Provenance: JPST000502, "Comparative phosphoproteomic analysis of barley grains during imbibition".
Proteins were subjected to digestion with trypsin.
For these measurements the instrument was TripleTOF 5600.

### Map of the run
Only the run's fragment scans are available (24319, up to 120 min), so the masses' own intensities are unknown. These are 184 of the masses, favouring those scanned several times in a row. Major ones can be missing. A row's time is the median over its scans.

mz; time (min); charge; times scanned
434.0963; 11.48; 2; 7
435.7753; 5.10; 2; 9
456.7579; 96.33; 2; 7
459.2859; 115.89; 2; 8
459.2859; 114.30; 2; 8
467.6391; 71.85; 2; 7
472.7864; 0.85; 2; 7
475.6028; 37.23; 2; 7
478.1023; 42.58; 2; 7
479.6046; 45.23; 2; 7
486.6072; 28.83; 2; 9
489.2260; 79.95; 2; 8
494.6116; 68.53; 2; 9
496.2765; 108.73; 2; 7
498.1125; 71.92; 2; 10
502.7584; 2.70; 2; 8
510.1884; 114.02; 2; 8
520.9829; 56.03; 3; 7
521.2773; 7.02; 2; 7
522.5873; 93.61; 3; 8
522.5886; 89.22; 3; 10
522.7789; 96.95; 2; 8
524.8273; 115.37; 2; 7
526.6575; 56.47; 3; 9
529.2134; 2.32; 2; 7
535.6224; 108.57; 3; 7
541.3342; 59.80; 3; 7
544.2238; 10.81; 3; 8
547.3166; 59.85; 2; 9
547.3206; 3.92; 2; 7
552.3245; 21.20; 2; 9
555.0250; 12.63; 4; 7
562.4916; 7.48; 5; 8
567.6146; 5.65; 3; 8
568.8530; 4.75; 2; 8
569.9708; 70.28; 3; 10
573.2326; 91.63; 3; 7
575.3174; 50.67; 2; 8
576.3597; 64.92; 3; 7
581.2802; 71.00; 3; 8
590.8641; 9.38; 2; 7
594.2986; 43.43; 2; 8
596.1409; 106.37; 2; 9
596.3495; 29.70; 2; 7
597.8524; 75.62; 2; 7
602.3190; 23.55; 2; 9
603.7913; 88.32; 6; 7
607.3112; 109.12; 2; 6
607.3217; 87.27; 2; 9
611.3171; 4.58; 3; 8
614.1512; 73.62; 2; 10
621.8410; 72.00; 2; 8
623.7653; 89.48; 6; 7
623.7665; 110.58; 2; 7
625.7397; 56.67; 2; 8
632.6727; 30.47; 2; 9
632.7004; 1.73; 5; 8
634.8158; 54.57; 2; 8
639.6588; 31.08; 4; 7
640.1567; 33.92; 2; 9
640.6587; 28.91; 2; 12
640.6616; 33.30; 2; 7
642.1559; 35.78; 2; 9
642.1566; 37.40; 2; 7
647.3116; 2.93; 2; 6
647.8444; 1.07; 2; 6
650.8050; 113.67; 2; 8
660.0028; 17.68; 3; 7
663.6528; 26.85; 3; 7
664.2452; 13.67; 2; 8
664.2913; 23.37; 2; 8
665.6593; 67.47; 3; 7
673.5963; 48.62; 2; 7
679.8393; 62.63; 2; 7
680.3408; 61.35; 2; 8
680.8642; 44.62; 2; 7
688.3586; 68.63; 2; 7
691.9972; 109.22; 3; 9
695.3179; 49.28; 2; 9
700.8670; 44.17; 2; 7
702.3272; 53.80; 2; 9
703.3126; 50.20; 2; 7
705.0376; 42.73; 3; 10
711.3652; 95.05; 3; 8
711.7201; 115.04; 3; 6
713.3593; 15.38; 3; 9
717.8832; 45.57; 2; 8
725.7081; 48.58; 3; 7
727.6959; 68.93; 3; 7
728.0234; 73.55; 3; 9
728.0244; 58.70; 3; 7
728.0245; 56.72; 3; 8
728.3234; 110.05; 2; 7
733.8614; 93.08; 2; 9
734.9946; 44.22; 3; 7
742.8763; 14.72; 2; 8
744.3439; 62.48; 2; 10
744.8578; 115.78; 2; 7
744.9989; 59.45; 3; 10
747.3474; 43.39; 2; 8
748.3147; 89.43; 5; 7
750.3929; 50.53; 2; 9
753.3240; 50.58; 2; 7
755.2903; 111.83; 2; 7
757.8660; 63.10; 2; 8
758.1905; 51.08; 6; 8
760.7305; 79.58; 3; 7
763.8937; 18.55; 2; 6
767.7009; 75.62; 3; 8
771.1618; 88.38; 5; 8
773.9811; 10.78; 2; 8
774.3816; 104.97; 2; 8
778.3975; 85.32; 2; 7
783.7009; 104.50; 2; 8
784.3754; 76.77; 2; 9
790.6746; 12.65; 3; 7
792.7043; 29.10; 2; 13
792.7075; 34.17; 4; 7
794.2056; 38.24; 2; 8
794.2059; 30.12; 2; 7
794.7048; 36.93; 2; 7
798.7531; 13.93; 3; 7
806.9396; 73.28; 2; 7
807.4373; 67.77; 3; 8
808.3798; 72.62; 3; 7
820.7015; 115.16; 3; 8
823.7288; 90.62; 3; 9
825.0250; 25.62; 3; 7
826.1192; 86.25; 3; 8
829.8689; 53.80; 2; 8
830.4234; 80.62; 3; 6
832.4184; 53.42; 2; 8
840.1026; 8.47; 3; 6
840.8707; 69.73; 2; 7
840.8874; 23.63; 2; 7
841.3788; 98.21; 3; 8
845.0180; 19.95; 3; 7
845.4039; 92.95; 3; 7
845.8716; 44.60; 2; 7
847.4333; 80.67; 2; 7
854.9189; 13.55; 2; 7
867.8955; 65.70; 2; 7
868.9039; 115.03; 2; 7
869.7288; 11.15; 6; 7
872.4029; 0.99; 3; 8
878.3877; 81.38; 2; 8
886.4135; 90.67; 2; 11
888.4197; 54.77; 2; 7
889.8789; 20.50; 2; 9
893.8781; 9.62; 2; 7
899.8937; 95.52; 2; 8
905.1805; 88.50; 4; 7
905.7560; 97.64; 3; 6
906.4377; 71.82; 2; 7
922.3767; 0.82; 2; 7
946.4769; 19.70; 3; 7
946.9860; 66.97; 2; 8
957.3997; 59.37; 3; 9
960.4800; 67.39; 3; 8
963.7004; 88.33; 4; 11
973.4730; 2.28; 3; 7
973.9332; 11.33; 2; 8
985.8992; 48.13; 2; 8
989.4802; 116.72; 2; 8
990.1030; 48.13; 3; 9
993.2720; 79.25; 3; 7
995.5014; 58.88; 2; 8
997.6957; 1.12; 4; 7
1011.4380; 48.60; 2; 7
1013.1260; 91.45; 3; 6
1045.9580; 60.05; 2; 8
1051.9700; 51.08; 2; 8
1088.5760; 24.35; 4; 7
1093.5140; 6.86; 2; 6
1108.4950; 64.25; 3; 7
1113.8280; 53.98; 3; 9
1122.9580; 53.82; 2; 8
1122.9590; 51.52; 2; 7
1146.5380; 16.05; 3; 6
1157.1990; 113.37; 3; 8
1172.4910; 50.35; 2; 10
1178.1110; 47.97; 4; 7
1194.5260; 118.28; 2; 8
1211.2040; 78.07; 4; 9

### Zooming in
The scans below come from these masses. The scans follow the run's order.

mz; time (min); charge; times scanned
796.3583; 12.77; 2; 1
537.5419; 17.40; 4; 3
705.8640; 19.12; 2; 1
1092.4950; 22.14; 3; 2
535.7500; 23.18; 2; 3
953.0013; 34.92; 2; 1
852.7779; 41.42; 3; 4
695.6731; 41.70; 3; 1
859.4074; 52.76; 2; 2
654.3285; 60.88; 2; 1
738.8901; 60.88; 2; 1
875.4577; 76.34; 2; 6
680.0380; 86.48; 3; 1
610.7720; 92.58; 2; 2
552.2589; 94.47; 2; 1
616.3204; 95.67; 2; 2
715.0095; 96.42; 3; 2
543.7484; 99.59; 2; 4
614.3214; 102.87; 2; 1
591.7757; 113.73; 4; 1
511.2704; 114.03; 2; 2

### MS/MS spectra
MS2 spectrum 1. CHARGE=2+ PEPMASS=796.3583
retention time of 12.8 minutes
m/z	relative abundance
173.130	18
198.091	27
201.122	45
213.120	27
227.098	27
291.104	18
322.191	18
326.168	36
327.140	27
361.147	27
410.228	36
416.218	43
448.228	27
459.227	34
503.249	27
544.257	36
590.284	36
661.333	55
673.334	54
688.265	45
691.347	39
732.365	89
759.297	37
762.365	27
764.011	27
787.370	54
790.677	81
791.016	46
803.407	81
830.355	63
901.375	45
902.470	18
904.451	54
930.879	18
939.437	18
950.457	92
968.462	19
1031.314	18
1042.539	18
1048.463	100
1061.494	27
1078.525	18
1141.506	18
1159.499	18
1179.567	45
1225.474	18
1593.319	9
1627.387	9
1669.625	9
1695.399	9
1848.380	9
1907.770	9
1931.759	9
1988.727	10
First choice: SLNTQFAAASS[Phospho]TASR 0.90; SLNTQFAAASST[Phospho]ASR 0.05
Annotated peaks, assuming the first: a2 at 173.13, b2 at 201.12, b4 at 416.22, y5-H3PO4 at 503.25, y6-H3PO4 at 590.28, y7-H3PO4 at 661.33, b6-H2O at 673.33, y6 at 688.27, b6 at 691.35, y8-H3PO4 at 732.37, y7 at 759.30, b7 at 762.37, y9-H3PO4 at 803.41, y8 at 830.36, y9 at 901.38, b9 at 904.45, y10-H3PO4 at 950.46, y10 at 1048.46, y11-H3PO4 at 1078.53, y11-NH3 at 1159.50, y12-H3PO4 at 1179.57

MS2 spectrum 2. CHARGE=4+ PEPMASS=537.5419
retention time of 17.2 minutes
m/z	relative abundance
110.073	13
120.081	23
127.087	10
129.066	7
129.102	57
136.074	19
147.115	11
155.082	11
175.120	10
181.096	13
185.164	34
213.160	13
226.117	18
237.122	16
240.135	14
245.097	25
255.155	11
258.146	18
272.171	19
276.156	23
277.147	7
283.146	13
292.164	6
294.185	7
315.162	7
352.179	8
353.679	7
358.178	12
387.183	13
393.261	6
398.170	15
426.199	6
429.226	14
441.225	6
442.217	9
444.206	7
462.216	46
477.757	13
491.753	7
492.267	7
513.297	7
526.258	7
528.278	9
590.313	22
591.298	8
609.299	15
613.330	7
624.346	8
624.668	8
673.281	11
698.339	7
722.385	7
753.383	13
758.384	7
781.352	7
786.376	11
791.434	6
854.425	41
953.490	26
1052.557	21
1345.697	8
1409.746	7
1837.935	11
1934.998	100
First choice: VIPGAGDKPM[Oxidation]IVVTYKGEEK 0.99
Annotated peaks: internal PG-CO at 127.09, internal GA at 129.07, y1-H2O at 129.10, Y immonium at 136.07, y1 at 147.12, internal PG at 155.08, a2 at 185.16, b2 at 213.16, internal PGA at 226.12, internal PM[Oxidation] at 245.10, y2-H2O at 258.15, y2 at 276.16, internal YK at 292.16, internal PM[Oxidation]I at 358.18, y3-H2O at 387.18, internal PGAGD at 398.17, y4-H2O at 444.21, y4 at 462.22, b10^2+ at 491.75, y5 at 590.31, b18^3+ at 624.67, y6 at 753.38, y7 at 854.43, y8 at 953.49, y9 at 1052.56, y12 at 1409.75, y17 at 1837.94, y18 at 1935.00

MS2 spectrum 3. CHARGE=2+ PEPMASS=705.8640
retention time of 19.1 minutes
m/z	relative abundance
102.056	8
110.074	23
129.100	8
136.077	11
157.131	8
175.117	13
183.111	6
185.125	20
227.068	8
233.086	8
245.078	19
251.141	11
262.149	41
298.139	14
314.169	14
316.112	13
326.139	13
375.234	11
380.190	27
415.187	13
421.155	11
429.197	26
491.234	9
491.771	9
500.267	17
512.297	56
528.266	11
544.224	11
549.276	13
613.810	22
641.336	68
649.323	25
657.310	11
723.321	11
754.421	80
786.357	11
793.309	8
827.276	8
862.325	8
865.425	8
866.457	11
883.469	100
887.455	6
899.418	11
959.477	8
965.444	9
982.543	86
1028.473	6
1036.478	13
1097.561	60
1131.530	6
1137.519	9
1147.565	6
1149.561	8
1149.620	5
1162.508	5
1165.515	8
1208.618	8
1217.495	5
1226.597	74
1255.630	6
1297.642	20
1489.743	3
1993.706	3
First choice: LAEDVELEHISR 0.99
Annotated peaks: E immonium at 102.06, H immonium at 110.07, a2 at 157.13, y1 at 175.12, b2 at 185.13, internal ED-H2O at 227.07, internal ED at 245.08, y2 at 262.15, b3 at 314.17, internal AED at 316.11, y3 at 375.23, internal LEH at 380.19, b4 at 429.20, y8^2+ at 491.77, a5 at 500.27, y4 at 512.30, b5 at 528.27, y9^2+ at 549.28, y10^2+ at 613.81, y5 at 641.34, y11^2+ at 649.32, b6 at 657.31, y6 at 754.42, y7 at 883.47, b8 at 899.42, y8 at 982.54, b9 at 1036.48, y9 at 1097.56, b10 at 1149.56, y10 at 1226.60, y11 at 1297.64

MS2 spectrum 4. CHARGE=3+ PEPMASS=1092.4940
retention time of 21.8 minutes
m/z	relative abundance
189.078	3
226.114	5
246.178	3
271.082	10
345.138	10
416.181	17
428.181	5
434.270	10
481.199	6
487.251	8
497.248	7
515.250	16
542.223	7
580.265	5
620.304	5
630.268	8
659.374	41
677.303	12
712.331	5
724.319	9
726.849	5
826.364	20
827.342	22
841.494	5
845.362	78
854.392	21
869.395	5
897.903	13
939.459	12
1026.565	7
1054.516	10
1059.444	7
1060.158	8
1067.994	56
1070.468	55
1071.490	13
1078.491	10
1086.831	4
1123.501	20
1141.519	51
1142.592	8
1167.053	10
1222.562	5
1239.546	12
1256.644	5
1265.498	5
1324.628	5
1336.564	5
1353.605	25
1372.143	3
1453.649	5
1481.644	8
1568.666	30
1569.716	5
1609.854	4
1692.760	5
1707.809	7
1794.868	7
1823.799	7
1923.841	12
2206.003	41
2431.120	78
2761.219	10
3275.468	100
First choice: SDAAAVDSQPGAAPNESPSAVNN[Deamidated]GQLSPGAS[Phospho]TVK 0.90
Annotated peaks: y2 at 246.18, b4 at 345.14, b5 at 416.18, a6 at 487.25, b6 at 515.25, b7 at 630.27, y13^2+ at 677.30, y14^2+ at 726.85, y8 at 826.36, b9-H2O at 827.34, y9-H3PO4 at 841.49, b9 at 845.36, y17^2+ at 854.39, y18^2+ at 897.90, y9 at 939.46, y11-H3PO4 at 1026.57, y22-H3PO4^2+ at 1054.52, y21^2+ at 1067.99, b12 at 1070.47, precursor-NH3^3+ at 1086.83, b13-H2O at 1123.50, b13 at 1141.52, y25-H3PO4^2+ at 1167.05, y12 at 1239.55, y13-NH3 at 1336.56, y13 at 1353.61, a16 at 1453.65, b16 at 1481.64, b17 at 1568.67, y17 at 1707.81, b20 at 1823.80, y19 at 1923.84, y22 at 2206.00, y25 at 2431.12, y28 at 2761.22, precursor at 3275.47

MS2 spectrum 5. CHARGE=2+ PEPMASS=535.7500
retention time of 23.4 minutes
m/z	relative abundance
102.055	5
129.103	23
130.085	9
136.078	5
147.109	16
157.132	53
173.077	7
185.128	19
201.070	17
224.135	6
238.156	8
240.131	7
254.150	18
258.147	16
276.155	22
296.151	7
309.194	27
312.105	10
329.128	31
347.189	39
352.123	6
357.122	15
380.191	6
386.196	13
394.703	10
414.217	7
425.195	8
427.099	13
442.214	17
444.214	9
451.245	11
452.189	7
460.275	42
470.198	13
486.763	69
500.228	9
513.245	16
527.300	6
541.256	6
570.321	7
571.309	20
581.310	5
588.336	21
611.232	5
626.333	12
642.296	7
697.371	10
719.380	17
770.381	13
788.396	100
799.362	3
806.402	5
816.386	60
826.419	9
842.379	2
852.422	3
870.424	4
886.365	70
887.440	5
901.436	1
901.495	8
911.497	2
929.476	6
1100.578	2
First choice: ALS[Phospho]MQLAEK 0.99
Annotated peaks: E immonium at 102.06, y1-H2O at 129.10, y1-NH3 at 130.09, a2 at 157.13, b2 at 185.13, b3-H3PO4 at 254.15, y2-H2O at 258.15, y2 at 276.16, y3 at 347.19, b3 at 352.12, y7-H3PO4^2+ at 394.70, y8-H3PO4^2+ at 451.25, y4 at 460.28, precursor-H3PO4^2+ at 486.76, y8^2+ at 500.23, b5-H3PO4 at 513.25, y5-H2O at 570.32, y5-NH3 at 571.31, y5 at 588.34, b5 at 611.23, b6-H3PO4 at 626.33, b7-H3PO4 at 697.37, y6 at 719.38, y7-H3PO4 at 788.40, b8-H3PO4 at 826.42, y7 at 886.37, y8-H3PO4 at 901.50

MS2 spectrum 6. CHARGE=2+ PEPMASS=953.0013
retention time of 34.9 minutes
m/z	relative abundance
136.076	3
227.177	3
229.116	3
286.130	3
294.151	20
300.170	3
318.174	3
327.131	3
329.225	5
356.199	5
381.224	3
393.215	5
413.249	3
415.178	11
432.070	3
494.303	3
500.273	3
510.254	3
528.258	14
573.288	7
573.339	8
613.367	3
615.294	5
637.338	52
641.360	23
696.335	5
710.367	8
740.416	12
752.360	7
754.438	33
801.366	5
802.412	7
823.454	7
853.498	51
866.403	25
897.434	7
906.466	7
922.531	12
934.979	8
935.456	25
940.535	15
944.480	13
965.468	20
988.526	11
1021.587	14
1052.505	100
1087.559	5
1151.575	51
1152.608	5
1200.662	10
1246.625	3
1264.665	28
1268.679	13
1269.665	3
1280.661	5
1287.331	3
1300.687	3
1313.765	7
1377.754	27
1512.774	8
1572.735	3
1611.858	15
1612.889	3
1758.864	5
First choice: GVEEILLVSVNDPFVM[Oxidation]K 0.99
Annotated peaks: internal IL at 227.18, internal VE at 229.12, y2 at 294.15, internal NDP at 327.13, y3 at 393.22, b4 at 415.18, a5 at 500.27, b5-H2O at 510.25, b5 at 528.26, y5-CH4SO at 573.34, y5 at 637.34, b6 at 641.36, y6 at 752.36, b7 at 754.44, y7-CH4SO at 802.41, b8 at 853.50, y7 at 866.40, b9-H2O at 922.53, b9 at 940.54, precursor-NH3^2+ at 944.48, y8 at 965.47, b10-H2O at 1021.59, y9 at 1052.51, y10 at 1151.58, y11-CH4SO at 1200.66, y11-H2O at 1246.63, y11 at 1264.67, b12 at 1268.68, y12 at 1377.75, b14 at 1512.77, b15 at 1611.86, b16 at 1758.86

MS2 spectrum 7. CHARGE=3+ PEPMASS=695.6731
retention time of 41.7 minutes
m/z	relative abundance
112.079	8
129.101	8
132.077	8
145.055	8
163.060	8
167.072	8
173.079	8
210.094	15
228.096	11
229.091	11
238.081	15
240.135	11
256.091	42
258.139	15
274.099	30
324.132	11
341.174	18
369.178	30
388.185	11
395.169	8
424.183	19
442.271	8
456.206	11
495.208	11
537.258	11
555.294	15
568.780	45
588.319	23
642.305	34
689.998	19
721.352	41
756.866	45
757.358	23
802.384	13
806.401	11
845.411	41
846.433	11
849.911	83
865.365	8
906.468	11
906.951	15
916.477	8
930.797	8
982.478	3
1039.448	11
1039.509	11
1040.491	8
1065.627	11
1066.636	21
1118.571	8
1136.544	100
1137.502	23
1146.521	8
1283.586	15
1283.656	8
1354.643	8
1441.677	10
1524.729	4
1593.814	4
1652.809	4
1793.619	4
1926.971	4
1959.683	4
First choice: DGTISVASAFPGHQEAVQDR 0.99
Annotated peaks: b3-H2O at 256.09, b3 at 274.10, b4-H2O at 369.18, internal HQE at 395.17, b5-H2O at 456.21, y10^2+ at 568.78, y5 at 588.32, y11^2+ at 642.31, precursor-NH3^3+ at 690.00, y13^2+ at 721.35, y14^2+ at 756.87, b9 at 802.38, y15^2+ at 806.40, y7 at 845.41, y16^2+ at 849.91, y17^2+ at 906.47, y8 at 982.48, y9 at 1039.51, y10 at 1136.54, y12 at 1354.64, y13 at 1441.68

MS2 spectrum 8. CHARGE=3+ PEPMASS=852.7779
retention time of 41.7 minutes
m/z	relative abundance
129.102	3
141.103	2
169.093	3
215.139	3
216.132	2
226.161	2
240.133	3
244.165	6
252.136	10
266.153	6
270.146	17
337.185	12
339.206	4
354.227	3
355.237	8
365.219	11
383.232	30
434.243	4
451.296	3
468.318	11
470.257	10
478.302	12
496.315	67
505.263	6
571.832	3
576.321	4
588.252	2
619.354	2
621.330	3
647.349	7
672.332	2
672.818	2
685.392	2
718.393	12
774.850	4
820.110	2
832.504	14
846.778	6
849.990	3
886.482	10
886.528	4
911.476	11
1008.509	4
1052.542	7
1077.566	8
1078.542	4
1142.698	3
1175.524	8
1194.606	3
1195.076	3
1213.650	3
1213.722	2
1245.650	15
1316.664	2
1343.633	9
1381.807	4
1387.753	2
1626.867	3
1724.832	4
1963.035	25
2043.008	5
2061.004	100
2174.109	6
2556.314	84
First choice: PATLLPPAAPAAAAPAPS[Phospho]PESKPEPK 0.90
Annotated peaks: y1-H2O at 129.10, a2 at 141.10, internal TL at 215.14, internal PAA at 240.13, y2 at 244.17, b3-H2O at 252.14, internal PPA at 266.15, b3 at 270.15, a4 at 355.24, b4-H2O at 365.22, b4 at 383.23, internal PPAAP at 434.24, a5 at 468.32, y4 at 470.26, b5-H2O at 478.30, b5 at 496.32, y6 at 685.39, precursor-H3PO4^3+ at 820.11, b9 at 832.50, precursor-H2O^3+ at 846.78, y8 at 911.48, y10-H3PO4 at 1077.57, y22-H2O^2+ at 1078.54, y10 at 1175.52, y24^2+ at 1194.61, y12-H3PO4 at 1245.65, y13-H3PO4 at 1316.66, y12 at 1343.63, b16 at 1381.81, y17-H3PO4 at 1626.87, y17 at 1724.83, y21-H3PO4 at 1963.04, y21-H2O at 2043.01, y21 at 2061.00, y22 at 2174.11, precursor at 2556.31

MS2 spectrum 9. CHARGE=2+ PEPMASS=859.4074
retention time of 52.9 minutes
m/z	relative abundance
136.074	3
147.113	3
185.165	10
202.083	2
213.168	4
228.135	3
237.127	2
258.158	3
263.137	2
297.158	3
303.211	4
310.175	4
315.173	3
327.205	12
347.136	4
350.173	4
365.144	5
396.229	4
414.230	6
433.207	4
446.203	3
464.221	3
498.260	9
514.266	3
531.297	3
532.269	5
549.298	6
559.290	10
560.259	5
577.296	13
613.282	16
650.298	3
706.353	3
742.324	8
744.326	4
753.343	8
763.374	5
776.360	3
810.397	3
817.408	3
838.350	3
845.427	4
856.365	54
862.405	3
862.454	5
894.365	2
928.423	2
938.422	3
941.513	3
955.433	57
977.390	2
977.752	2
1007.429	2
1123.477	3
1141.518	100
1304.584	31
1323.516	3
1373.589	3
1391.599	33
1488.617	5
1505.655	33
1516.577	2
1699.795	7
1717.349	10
First choice: VLNSYWVNEDSTYK 0.99
Annotated peaks: Y immonium at 136.07, y1 at 147.11, a2 at 185.17, internal NS at 202.08, internal LN at 228.14, y2 at 310.18, b3 at 327.21, internal NSY-H2O at 347.14, internal NSY at 365.14, b4-H2O at 396.23, b4 at 414.23, y4 at 498.26, a5 at 549.30, b5-H2O at 559.29, b5 at 577.30, y5 at 613.28, y6 at 742.32, y12-H2O^2+ at 744.33, y12^2+ at 753.34, b6 at 763.37, y7-H2O at 838.35, b7-NH3 at 845.43, y7 at 856.37, b7 at 862.45, y8-NH3 at 938.42, y8 at 955.43, y9 at 1141.52, y10 at 1304.58, y11-H2O at 1373.59, y11 at 1391.60, y12-NH3 at 1488.62, y12 at 1505.66

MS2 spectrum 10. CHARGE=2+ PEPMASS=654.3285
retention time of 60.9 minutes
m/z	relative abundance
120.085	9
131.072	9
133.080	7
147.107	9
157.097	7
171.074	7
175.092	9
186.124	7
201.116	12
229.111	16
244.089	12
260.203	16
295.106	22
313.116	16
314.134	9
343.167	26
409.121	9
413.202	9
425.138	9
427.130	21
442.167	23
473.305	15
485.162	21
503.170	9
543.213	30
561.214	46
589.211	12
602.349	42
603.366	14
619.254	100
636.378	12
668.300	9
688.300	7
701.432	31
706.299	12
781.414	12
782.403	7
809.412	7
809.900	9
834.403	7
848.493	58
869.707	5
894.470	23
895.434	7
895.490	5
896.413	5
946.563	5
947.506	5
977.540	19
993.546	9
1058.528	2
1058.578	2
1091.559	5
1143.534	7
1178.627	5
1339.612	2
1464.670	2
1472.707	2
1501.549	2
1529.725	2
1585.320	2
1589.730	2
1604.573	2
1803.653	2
First choice: ESNEFVENVLK 0.99
Annotated peaks: b3-H2O at 313.12, y4 at 473.31, y5 at 602.35, b6-H2O at 688.30, y6 at 701.43, b6 at 706.30, y7 at 848.49, y8 at 977.54, y9 at 1091.56, b10-H2O at 1143.53, y10 at 1178.63

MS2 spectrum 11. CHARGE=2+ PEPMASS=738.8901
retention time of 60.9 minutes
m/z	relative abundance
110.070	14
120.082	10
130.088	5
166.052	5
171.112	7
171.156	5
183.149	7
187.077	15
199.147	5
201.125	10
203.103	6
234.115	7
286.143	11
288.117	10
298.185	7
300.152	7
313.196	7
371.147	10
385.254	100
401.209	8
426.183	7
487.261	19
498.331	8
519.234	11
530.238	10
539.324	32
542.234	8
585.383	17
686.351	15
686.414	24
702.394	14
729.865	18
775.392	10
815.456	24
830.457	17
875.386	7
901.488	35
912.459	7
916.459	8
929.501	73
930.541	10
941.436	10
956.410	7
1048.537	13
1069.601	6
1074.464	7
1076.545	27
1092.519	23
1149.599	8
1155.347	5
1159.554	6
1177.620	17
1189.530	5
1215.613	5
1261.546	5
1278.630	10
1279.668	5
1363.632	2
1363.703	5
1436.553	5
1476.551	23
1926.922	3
First choice: LGETFNETSIPLR 0.99
Annotated peaks: F immonium at 120.08, b2 at 171.11, internal GET at 288.12, b3 at 300.15, y3 at 385.25, b4 at 401.21, y4 at 498.33, y5 at 585.38, y6 at 686.41, y7 at 815.46, b8-NH3 at 875.39, y8 at 929.50, b10 at 1092.52, y10 at 1177.62, y12 at 1363.70

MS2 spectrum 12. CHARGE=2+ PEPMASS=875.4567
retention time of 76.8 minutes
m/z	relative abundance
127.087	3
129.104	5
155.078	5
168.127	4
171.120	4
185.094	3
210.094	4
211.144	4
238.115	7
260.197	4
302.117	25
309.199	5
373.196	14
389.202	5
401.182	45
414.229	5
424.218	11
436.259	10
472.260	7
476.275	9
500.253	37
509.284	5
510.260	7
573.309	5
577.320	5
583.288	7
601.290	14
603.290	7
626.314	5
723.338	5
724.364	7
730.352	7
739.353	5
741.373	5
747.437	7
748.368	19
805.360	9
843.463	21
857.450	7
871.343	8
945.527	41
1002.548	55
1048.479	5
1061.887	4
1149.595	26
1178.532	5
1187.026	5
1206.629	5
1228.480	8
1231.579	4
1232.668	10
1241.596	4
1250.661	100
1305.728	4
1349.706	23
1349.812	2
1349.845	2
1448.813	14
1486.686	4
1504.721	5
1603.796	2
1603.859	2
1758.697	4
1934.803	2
First choice: PGM[Oxidation]VVTFGPTGLTTEVK 0.90
Annotated peaks: a2 at 127.09, b3 at 302.12, b4 at 401.18, a5 at 472.26, y4 at 476.28, b5 at 500.25, a6 at 573.31, y5 at 577.32, b6-H2O at 583.29, b6 at 601.29, b7-H2O at 730.35, y7 at 747.44, b7 at 748.37, precursor-CH4SO^2+ at 843.46, y9 at 945.53, y10 at 1002.55, y11 at 1149.60, y12-H2O at 1232.67, y12 at 1250.66, y13 at 1349.71, y14 at 1448.81, b15 at 1504.72, b16 at 1603.80

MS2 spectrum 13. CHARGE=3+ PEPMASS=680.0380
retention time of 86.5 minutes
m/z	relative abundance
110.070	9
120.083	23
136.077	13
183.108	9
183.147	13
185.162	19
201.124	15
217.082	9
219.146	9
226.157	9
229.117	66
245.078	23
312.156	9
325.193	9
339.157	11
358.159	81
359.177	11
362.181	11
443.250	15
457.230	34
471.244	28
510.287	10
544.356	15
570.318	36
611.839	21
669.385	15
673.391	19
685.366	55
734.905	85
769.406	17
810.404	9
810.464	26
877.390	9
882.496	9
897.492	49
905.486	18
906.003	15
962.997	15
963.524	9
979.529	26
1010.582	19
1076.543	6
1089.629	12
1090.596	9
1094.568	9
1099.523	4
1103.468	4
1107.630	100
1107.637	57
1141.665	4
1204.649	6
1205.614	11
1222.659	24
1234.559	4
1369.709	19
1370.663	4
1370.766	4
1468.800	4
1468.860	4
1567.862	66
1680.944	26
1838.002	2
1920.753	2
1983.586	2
First choice: LDEIVVFDPLSHEQLRK 0.99
Annotated peaks: H immonium at 110.07, F immonium at 120.08, a2 at 201.12, internal DE-CO at 217.08, b2 at 229.12, internal DE at 245.08, b3 at 358.16, a4 at 443.25, internal DEIV at 457.23, b4 at 471.24, y4 at 544.36, b5 at 570.32, y10^2+ at 611.84, b6 at 669.39, y5 at 673.39, y11^2+ at 685.37, y12^2+ at 734.91, y6 at 810.46, y7 at 897.49, y15^2+ at 905.49, y16^2+ at 963.00, y8 at 1010.58, y9-H2O at 1089.63, y9-NH3 at 1090.60, y9 at 1107.63, y10-H2O at 1204.65, y10-NH3 at 1205.61, y10 at 1222.66, y11 at 1369.71, y12 at 1468.80, y13 at 1567.86, y14 at 1680.94

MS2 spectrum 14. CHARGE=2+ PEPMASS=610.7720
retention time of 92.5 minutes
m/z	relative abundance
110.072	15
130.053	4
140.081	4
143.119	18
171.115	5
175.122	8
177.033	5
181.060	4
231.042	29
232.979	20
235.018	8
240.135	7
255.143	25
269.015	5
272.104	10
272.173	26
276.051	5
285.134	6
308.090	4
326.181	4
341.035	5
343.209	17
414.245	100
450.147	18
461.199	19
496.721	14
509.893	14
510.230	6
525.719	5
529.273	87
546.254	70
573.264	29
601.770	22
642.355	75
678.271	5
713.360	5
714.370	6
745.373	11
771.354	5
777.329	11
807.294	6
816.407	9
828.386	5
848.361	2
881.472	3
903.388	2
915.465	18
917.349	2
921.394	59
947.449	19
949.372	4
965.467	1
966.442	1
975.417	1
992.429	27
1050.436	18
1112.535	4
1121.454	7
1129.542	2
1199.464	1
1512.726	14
First choice: VAC[Glutathione]LDAAPR 0.90
Annotated peaks: a2 at 143.12, b2 at 171.12, y1 at 175.12, internal AAP at 240.14, y2-NH3 at 255.14, y2 at 272.17, y3-NH3 at 326.18, y3 at 343.21, y4 at 414.25, y7^2+ at 525.72, y5 at 529.27, precursor-H2O^2+ at 601.77, y6 at 642.36, b5 at 807.29, b7 at 949.37, y7 at 1050.44, y8 at 1121.45

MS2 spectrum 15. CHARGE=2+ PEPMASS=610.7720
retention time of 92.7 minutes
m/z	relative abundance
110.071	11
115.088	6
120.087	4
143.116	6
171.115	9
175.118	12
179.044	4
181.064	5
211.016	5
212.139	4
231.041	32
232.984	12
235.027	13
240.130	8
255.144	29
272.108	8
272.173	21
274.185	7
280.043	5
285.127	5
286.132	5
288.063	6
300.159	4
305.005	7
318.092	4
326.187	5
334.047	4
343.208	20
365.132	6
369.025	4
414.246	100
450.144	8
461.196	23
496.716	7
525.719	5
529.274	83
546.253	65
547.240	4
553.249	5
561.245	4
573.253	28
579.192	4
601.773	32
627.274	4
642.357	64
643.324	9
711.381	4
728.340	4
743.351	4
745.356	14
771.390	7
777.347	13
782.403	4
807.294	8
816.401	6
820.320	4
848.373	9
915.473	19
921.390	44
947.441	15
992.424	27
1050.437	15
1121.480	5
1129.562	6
The same precursor as scan 14 and at about the same time. Recurring here: scan 14's y1, y2, y3, y4, y5, y6, y7 and y7^2+.
First choice: VAC[Glutathione]LDAAPR 0.90
Annotated peaks: a2 at 143.12, b2 at 171.12, y1 at 175.12, y2-NH3 at 255.14, y2 at 272.17, y3-NH3 at 326.19, y3 at 343.21, y4 at 414.25, y7^2+ at 525.72, y5 at 529.27, y8^2+ at 561.25, b3 at 579.19, precursor-H2O^2+ at 601.77, y6 at 642.36, b5 at 807.29, y7 at 1050.44, y8 at 1121.48

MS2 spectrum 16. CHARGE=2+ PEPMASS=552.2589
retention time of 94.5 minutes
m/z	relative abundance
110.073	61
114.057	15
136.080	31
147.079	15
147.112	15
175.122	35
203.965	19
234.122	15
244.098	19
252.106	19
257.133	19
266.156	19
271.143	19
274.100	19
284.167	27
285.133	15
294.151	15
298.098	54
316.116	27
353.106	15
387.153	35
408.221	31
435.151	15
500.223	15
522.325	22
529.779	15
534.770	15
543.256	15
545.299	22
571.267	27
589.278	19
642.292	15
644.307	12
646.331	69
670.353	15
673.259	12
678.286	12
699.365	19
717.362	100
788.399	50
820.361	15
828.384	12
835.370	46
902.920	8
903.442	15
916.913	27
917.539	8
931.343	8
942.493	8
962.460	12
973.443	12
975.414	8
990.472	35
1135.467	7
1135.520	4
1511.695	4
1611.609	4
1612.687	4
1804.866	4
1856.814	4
First choice: [Acetyl]-ASDAASQFHK 0.99
Annotated peaks: H immonium at 110.07, b1 at 114.06, y1 at 147.11, y2 at 284.17, b3-H2O at 298.10, b3 at 316.12, b4 at 387.15, precursor-H2O^2+ at 543.26, y5 at 646.33, y6-H2O at 699.37, y6 at 717.36, y7 at 788.40, b8 at 820.36, y8 at 903.44, y9-NH3 at 973.44, y9 at 990.47

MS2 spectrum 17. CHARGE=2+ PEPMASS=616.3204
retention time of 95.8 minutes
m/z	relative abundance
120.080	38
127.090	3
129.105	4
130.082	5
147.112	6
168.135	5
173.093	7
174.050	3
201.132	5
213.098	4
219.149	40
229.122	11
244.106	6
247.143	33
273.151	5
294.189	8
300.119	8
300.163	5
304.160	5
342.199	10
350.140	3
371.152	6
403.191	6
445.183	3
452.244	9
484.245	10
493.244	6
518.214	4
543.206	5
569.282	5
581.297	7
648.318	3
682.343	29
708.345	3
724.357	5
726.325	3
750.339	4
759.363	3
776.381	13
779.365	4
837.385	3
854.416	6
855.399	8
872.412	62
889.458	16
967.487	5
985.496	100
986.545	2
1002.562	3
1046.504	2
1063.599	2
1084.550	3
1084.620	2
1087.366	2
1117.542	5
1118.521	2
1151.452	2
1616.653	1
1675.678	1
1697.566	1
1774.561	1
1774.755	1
First choice: FVIW[Trp->Kynurenin]TESAFK 0.90
Annotated peaks: F immonium at 120.08, y1 at 147.11, a2 at 219.15, b2 at 247.14, y4 at 452.24, y8-H2O^2+ at 484.25, y8^2+ at 493.24, y5 at 581.30, y6 at 682.34, y7-H2O at 854.42, y7-NH3 at 855.40, y7 at 872.41, y8-H2O at 967.49, y8 at 985.50, y9 at 1084.55

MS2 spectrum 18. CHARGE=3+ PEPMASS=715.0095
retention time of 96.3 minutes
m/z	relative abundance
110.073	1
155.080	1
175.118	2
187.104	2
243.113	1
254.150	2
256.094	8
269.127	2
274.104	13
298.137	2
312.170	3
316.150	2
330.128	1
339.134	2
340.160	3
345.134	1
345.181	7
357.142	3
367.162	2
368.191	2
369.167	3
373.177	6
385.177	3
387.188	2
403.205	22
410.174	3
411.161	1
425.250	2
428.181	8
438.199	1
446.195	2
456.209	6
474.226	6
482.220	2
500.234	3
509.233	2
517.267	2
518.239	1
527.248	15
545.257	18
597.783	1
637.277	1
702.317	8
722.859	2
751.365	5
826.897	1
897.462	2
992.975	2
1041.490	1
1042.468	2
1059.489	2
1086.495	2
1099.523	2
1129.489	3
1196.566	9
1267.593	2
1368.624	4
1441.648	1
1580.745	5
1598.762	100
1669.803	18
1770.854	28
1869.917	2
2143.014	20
First choice: ASDVTAPGGGALSGGSRPSDGGGGR 0.99
Annotated peaks: internal PG at 155.08, y1 at 175.12, b3-H2O at 256.09, internal PGGG at 269.13, b3 at 274.10, internal DVT at 316.15, internal PGGGA at 340.16, internal PSDG at 357.14, b4 at 373.18, internal DVTA at 387.19, y5 at 403.21, b5-H2O at 456.21, b5 at 474.23, y6 at 518.24, b6-H2O at 527.25, b6 at 545.26, y8 at 702.32, y17^2+ at 722.86, y18^2+ at 751.37, y20-NH3^2+ at 826.90, y23^2+ at 992.98, y12-H2O at 1041.49, y12-NH3 at 1042.47, y12 at 1059.49, y13-NH3 at 1129.49, b16-H2O at 1267.59, y19-H2O at 1580.75, y19 at 1598.76, y20 at 1669.80, y21 at 1770.85, y22 at 1869.92, precursor at 2143.01

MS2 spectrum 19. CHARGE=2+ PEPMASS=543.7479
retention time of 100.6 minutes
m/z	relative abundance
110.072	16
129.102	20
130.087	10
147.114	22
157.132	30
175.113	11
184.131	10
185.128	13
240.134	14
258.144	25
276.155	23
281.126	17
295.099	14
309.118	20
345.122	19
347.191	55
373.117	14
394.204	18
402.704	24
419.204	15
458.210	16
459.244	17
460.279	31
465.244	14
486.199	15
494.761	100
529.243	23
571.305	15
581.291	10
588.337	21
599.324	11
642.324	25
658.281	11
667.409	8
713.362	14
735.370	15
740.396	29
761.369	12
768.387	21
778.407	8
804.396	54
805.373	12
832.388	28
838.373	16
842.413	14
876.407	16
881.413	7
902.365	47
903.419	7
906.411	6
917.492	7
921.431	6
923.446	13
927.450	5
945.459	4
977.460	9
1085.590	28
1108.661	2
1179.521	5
Compared with scan 5, the neutral mass is about 16.00 Da heavier. Shared peaks include that scan's b2, y2, y3, y4 and y5. Shifted by that mass: scan 5's y6 to 735.37, y7 to 902.37.
First choice: ALS[Phospho]M[Oxidation]QLAEK 0.99
Annotated peaks: y1-H2O at 129.10, y1-NH3 at 130.09, y1 at 147.11, a2 at 157.13, b2 at 185.13, y2-H2O at 258.14, y2 at 276.16, y3 at 347.19, y7-H3PO4^2+ at 402.70, y8-H3PO4^2+ at 459.24, y4 at 460.28, precursor-H3PO4^2+ at 494.76, b5-H3PO4 at 529.24, y5-NH3 at 571.31, y5 at 588.34, b6-H3PO4 at 642.32, b7-H3PO4 at 713.36, y6 at 735.37, y7-H3PO4 at 804.40, y7-CH4SO at 838.37, b8-H3PO4 at 842.41, y7 at 902.37

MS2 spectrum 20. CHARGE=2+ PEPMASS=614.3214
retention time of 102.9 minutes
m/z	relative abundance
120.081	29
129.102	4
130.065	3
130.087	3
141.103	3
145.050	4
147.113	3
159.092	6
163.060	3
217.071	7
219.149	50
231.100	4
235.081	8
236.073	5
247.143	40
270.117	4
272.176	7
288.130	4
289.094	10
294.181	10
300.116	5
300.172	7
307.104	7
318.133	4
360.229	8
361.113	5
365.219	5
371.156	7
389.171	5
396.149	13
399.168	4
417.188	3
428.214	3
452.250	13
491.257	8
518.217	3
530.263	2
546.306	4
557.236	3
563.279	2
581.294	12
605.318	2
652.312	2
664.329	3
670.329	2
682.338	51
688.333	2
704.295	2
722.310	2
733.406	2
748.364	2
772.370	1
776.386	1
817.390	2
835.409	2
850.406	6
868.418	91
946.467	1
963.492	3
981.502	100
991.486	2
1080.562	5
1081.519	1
Compared with scan 17, the neutral mass is about 4.00 Da lighter. Shared peaks include that scan's b2, y1, y4, y5 and y6. Shifted by that mass, divided by the ion's charge: that scan's y7 to 868.42, y8 to 981.50, y8^2+ to 491.26, y9 to 1080.56.
First choice: FVIWTESAFK 0.99
Annotated peaks: F immonium at 120.08, y1-H2O at 129.10, y1-NH3 at 130.09, y1 at 147.11, W immonium at 159.09, a2 at 219.15, b2 at 247.14, internal IW-CO at 272.18, y2 at 294.18, internal IW at 300.17, b3 at 360.23, y3 at 365.22, y4 at 452.25, y8^2+ at 491.26, internal IWTE at 530.26, b4 at 546.31, y5-H2O at 563.28, y5 at 581.29, precursor-H2O^2+ at 605.32, y6-H2O at 664.33, y6 at 682.34, b6 at 776.39, y7-H2O at 850.41, y7 at 868.42, y8-H2O at 963.49, y8 at 981.50, y9 at 1080.56, b9 at 1081.52

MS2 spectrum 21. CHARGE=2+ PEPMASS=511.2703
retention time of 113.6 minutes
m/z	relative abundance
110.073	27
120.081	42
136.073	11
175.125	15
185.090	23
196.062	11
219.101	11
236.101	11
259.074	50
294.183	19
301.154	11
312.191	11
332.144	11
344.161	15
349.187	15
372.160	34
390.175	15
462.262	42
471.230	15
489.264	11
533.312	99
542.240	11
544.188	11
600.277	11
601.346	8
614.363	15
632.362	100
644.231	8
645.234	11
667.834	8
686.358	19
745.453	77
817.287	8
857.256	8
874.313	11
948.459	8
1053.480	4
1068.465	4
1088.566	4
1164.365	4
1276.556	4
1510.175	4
First choice: EM[Oxidation]IVALSSR 0.99
Annotated peaks: b2-H2O at 259.07, y3 at 349.19, b3-H2O at 372.16, b3 at 390.18, y4 at 462.26, b4-H2O at 471.23, y5 at 533.31, y6-H2O at 614.36, y6 at 632.36, y7 at 745.45

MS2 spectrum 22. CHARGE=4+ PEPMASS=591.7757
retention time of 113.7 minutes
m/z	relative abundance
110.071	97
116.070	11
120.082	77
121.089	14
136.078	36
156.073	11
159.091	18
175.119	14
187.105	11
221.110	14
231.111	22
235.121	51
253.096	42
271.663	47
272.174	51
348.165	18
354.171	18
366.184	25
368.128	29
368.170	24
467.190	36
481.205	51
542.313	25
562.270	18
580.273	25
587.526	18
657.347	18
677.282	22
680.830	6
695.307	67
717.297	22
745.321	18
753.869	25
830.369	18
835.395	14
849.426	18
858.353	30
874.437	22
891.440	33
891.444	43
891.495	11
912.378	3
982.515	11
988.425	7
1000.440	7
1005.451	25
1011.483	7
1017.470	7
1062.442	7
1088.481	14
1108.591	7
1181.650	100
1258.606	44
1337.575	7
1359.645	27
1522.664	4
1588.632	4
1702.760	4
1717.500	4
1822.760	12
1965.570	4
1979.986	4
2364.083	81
First choice: LDHDVDYFTTEHPHDNRPR 0.99
Annotated peaks: H immonium at 110.07, F immonium at 120.08, Y immonium at 136.08, y1 at 175.12, internal HP at 235.12, internal DH at 253.10, y4^2+ at 271.66, y2 at 272.17, b3-H2O at 348.17, b3 at 366.18, internal DHDV at 467.19, b4 at 481.21, y4 at 542.31, b5-H2O at 562.27, b5 at 580.27, precursor-NH3^4+ at 587.53, y5 at 657.35, b6-H2O at 677.28, b6 at 695.31, y12^2+ at 753.87, a7 at 830.37, y13^2+ at 835.40, b7 at 858.35, y7-NH3 at 874.44, y7 at 891.44, b8 at 1005.45, y8-NH3 at 1011.48, b9-H2O at 1088.48, y10 at 1258.61, y11 at 1359.65, b15 at 1822.76, precursor at 2364.08

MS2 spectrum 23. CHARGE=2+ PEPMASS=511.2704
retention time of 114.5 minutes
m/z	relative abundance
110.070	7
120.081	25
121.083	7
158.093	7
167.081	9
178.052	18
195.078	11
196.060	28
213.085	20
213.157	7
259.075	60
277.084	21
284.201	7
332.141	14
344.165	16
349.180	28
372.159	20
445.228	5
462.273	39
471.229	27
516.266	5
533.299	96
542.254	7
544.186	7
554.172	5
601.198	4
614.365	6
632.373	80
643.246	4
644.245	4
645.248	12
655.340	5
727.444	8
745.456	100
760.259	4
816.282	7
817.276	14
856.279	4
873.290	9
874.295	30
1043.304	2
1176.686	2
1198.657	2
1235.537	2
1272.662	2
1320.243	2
Same precursor as scan 21. Recurring here: scan 21's y3, y4, y5, y6 and y7.
First choice: EM[Oxidation]IVALSSR 0.99
Annotated peaks: y1-NH3 at 158.09, b2-CH4SO at 213.09, internal IV at 213.16, b2-H2O at 259.08, b2 at 277.08, y3 at 349.18, b3-H2O at 372.16, y4 at 462.27, b4-H2O at 471.23, y5 at 533.30, b5-H2O at 542.25, y6-H2O at 614.37, y6 at 632.37, b6-H2O at 655.34, y7-H2O at 727.44, y7 at 745.46

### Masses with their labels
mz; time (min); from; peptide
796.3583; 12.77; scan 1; SLNTQFAAASS[Phospho]TASR (site uncertain)
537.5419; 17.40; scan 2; VIPGAGDKPM[Oxidation]IVVTYKGEEK
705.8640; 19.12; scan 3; LAEDVELEHISR
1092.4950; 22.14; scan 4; SDAAAVDSQPGAAPNESPSAVNN[Deamidated]GQLSPGAS[Phospho]TVK
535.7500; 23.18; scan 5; ALS[Phospho]MQLAEK
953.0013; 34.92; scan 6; GVEEILLVSVNDPFVM[Oxidation]K
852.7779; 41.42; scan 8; PATLLPPAAPAAAAPAPS[Phospho]PESKPEPK
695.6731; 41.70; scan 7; DGTISVASAFPGHQEAVQDR
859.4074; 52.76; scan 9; VLNSYWVNEDSTYK
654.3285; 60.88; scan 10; ESNEFVENVLK
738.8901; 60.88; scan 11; LGETFNETSIPLR
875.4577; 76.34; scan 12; PGM[Oxidation]VVTFGPTGLTTEVK
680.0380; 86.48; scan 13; LDEIVVFDPLSHEQLRK
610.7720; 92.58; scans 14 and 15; VAC[Glutathione]LDAAPR
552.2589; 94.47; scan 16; [Acetyl]-ASDAASQFHK
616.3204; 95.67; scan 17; FVIW[Trp->Kynurenin]TESAFK
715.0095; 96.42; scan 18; ASDVTAPGGGALSGGSRPSDGGGGR
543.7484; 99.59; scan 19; ALS[Phospho]M[Oxidation]QLAEK
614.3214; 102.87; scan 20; FVIWTESAFK
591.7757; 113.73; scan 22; LDHDVDYFTTEHPHDNRPR
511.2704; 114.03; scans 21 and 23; EM[Oxidation]IVALSSR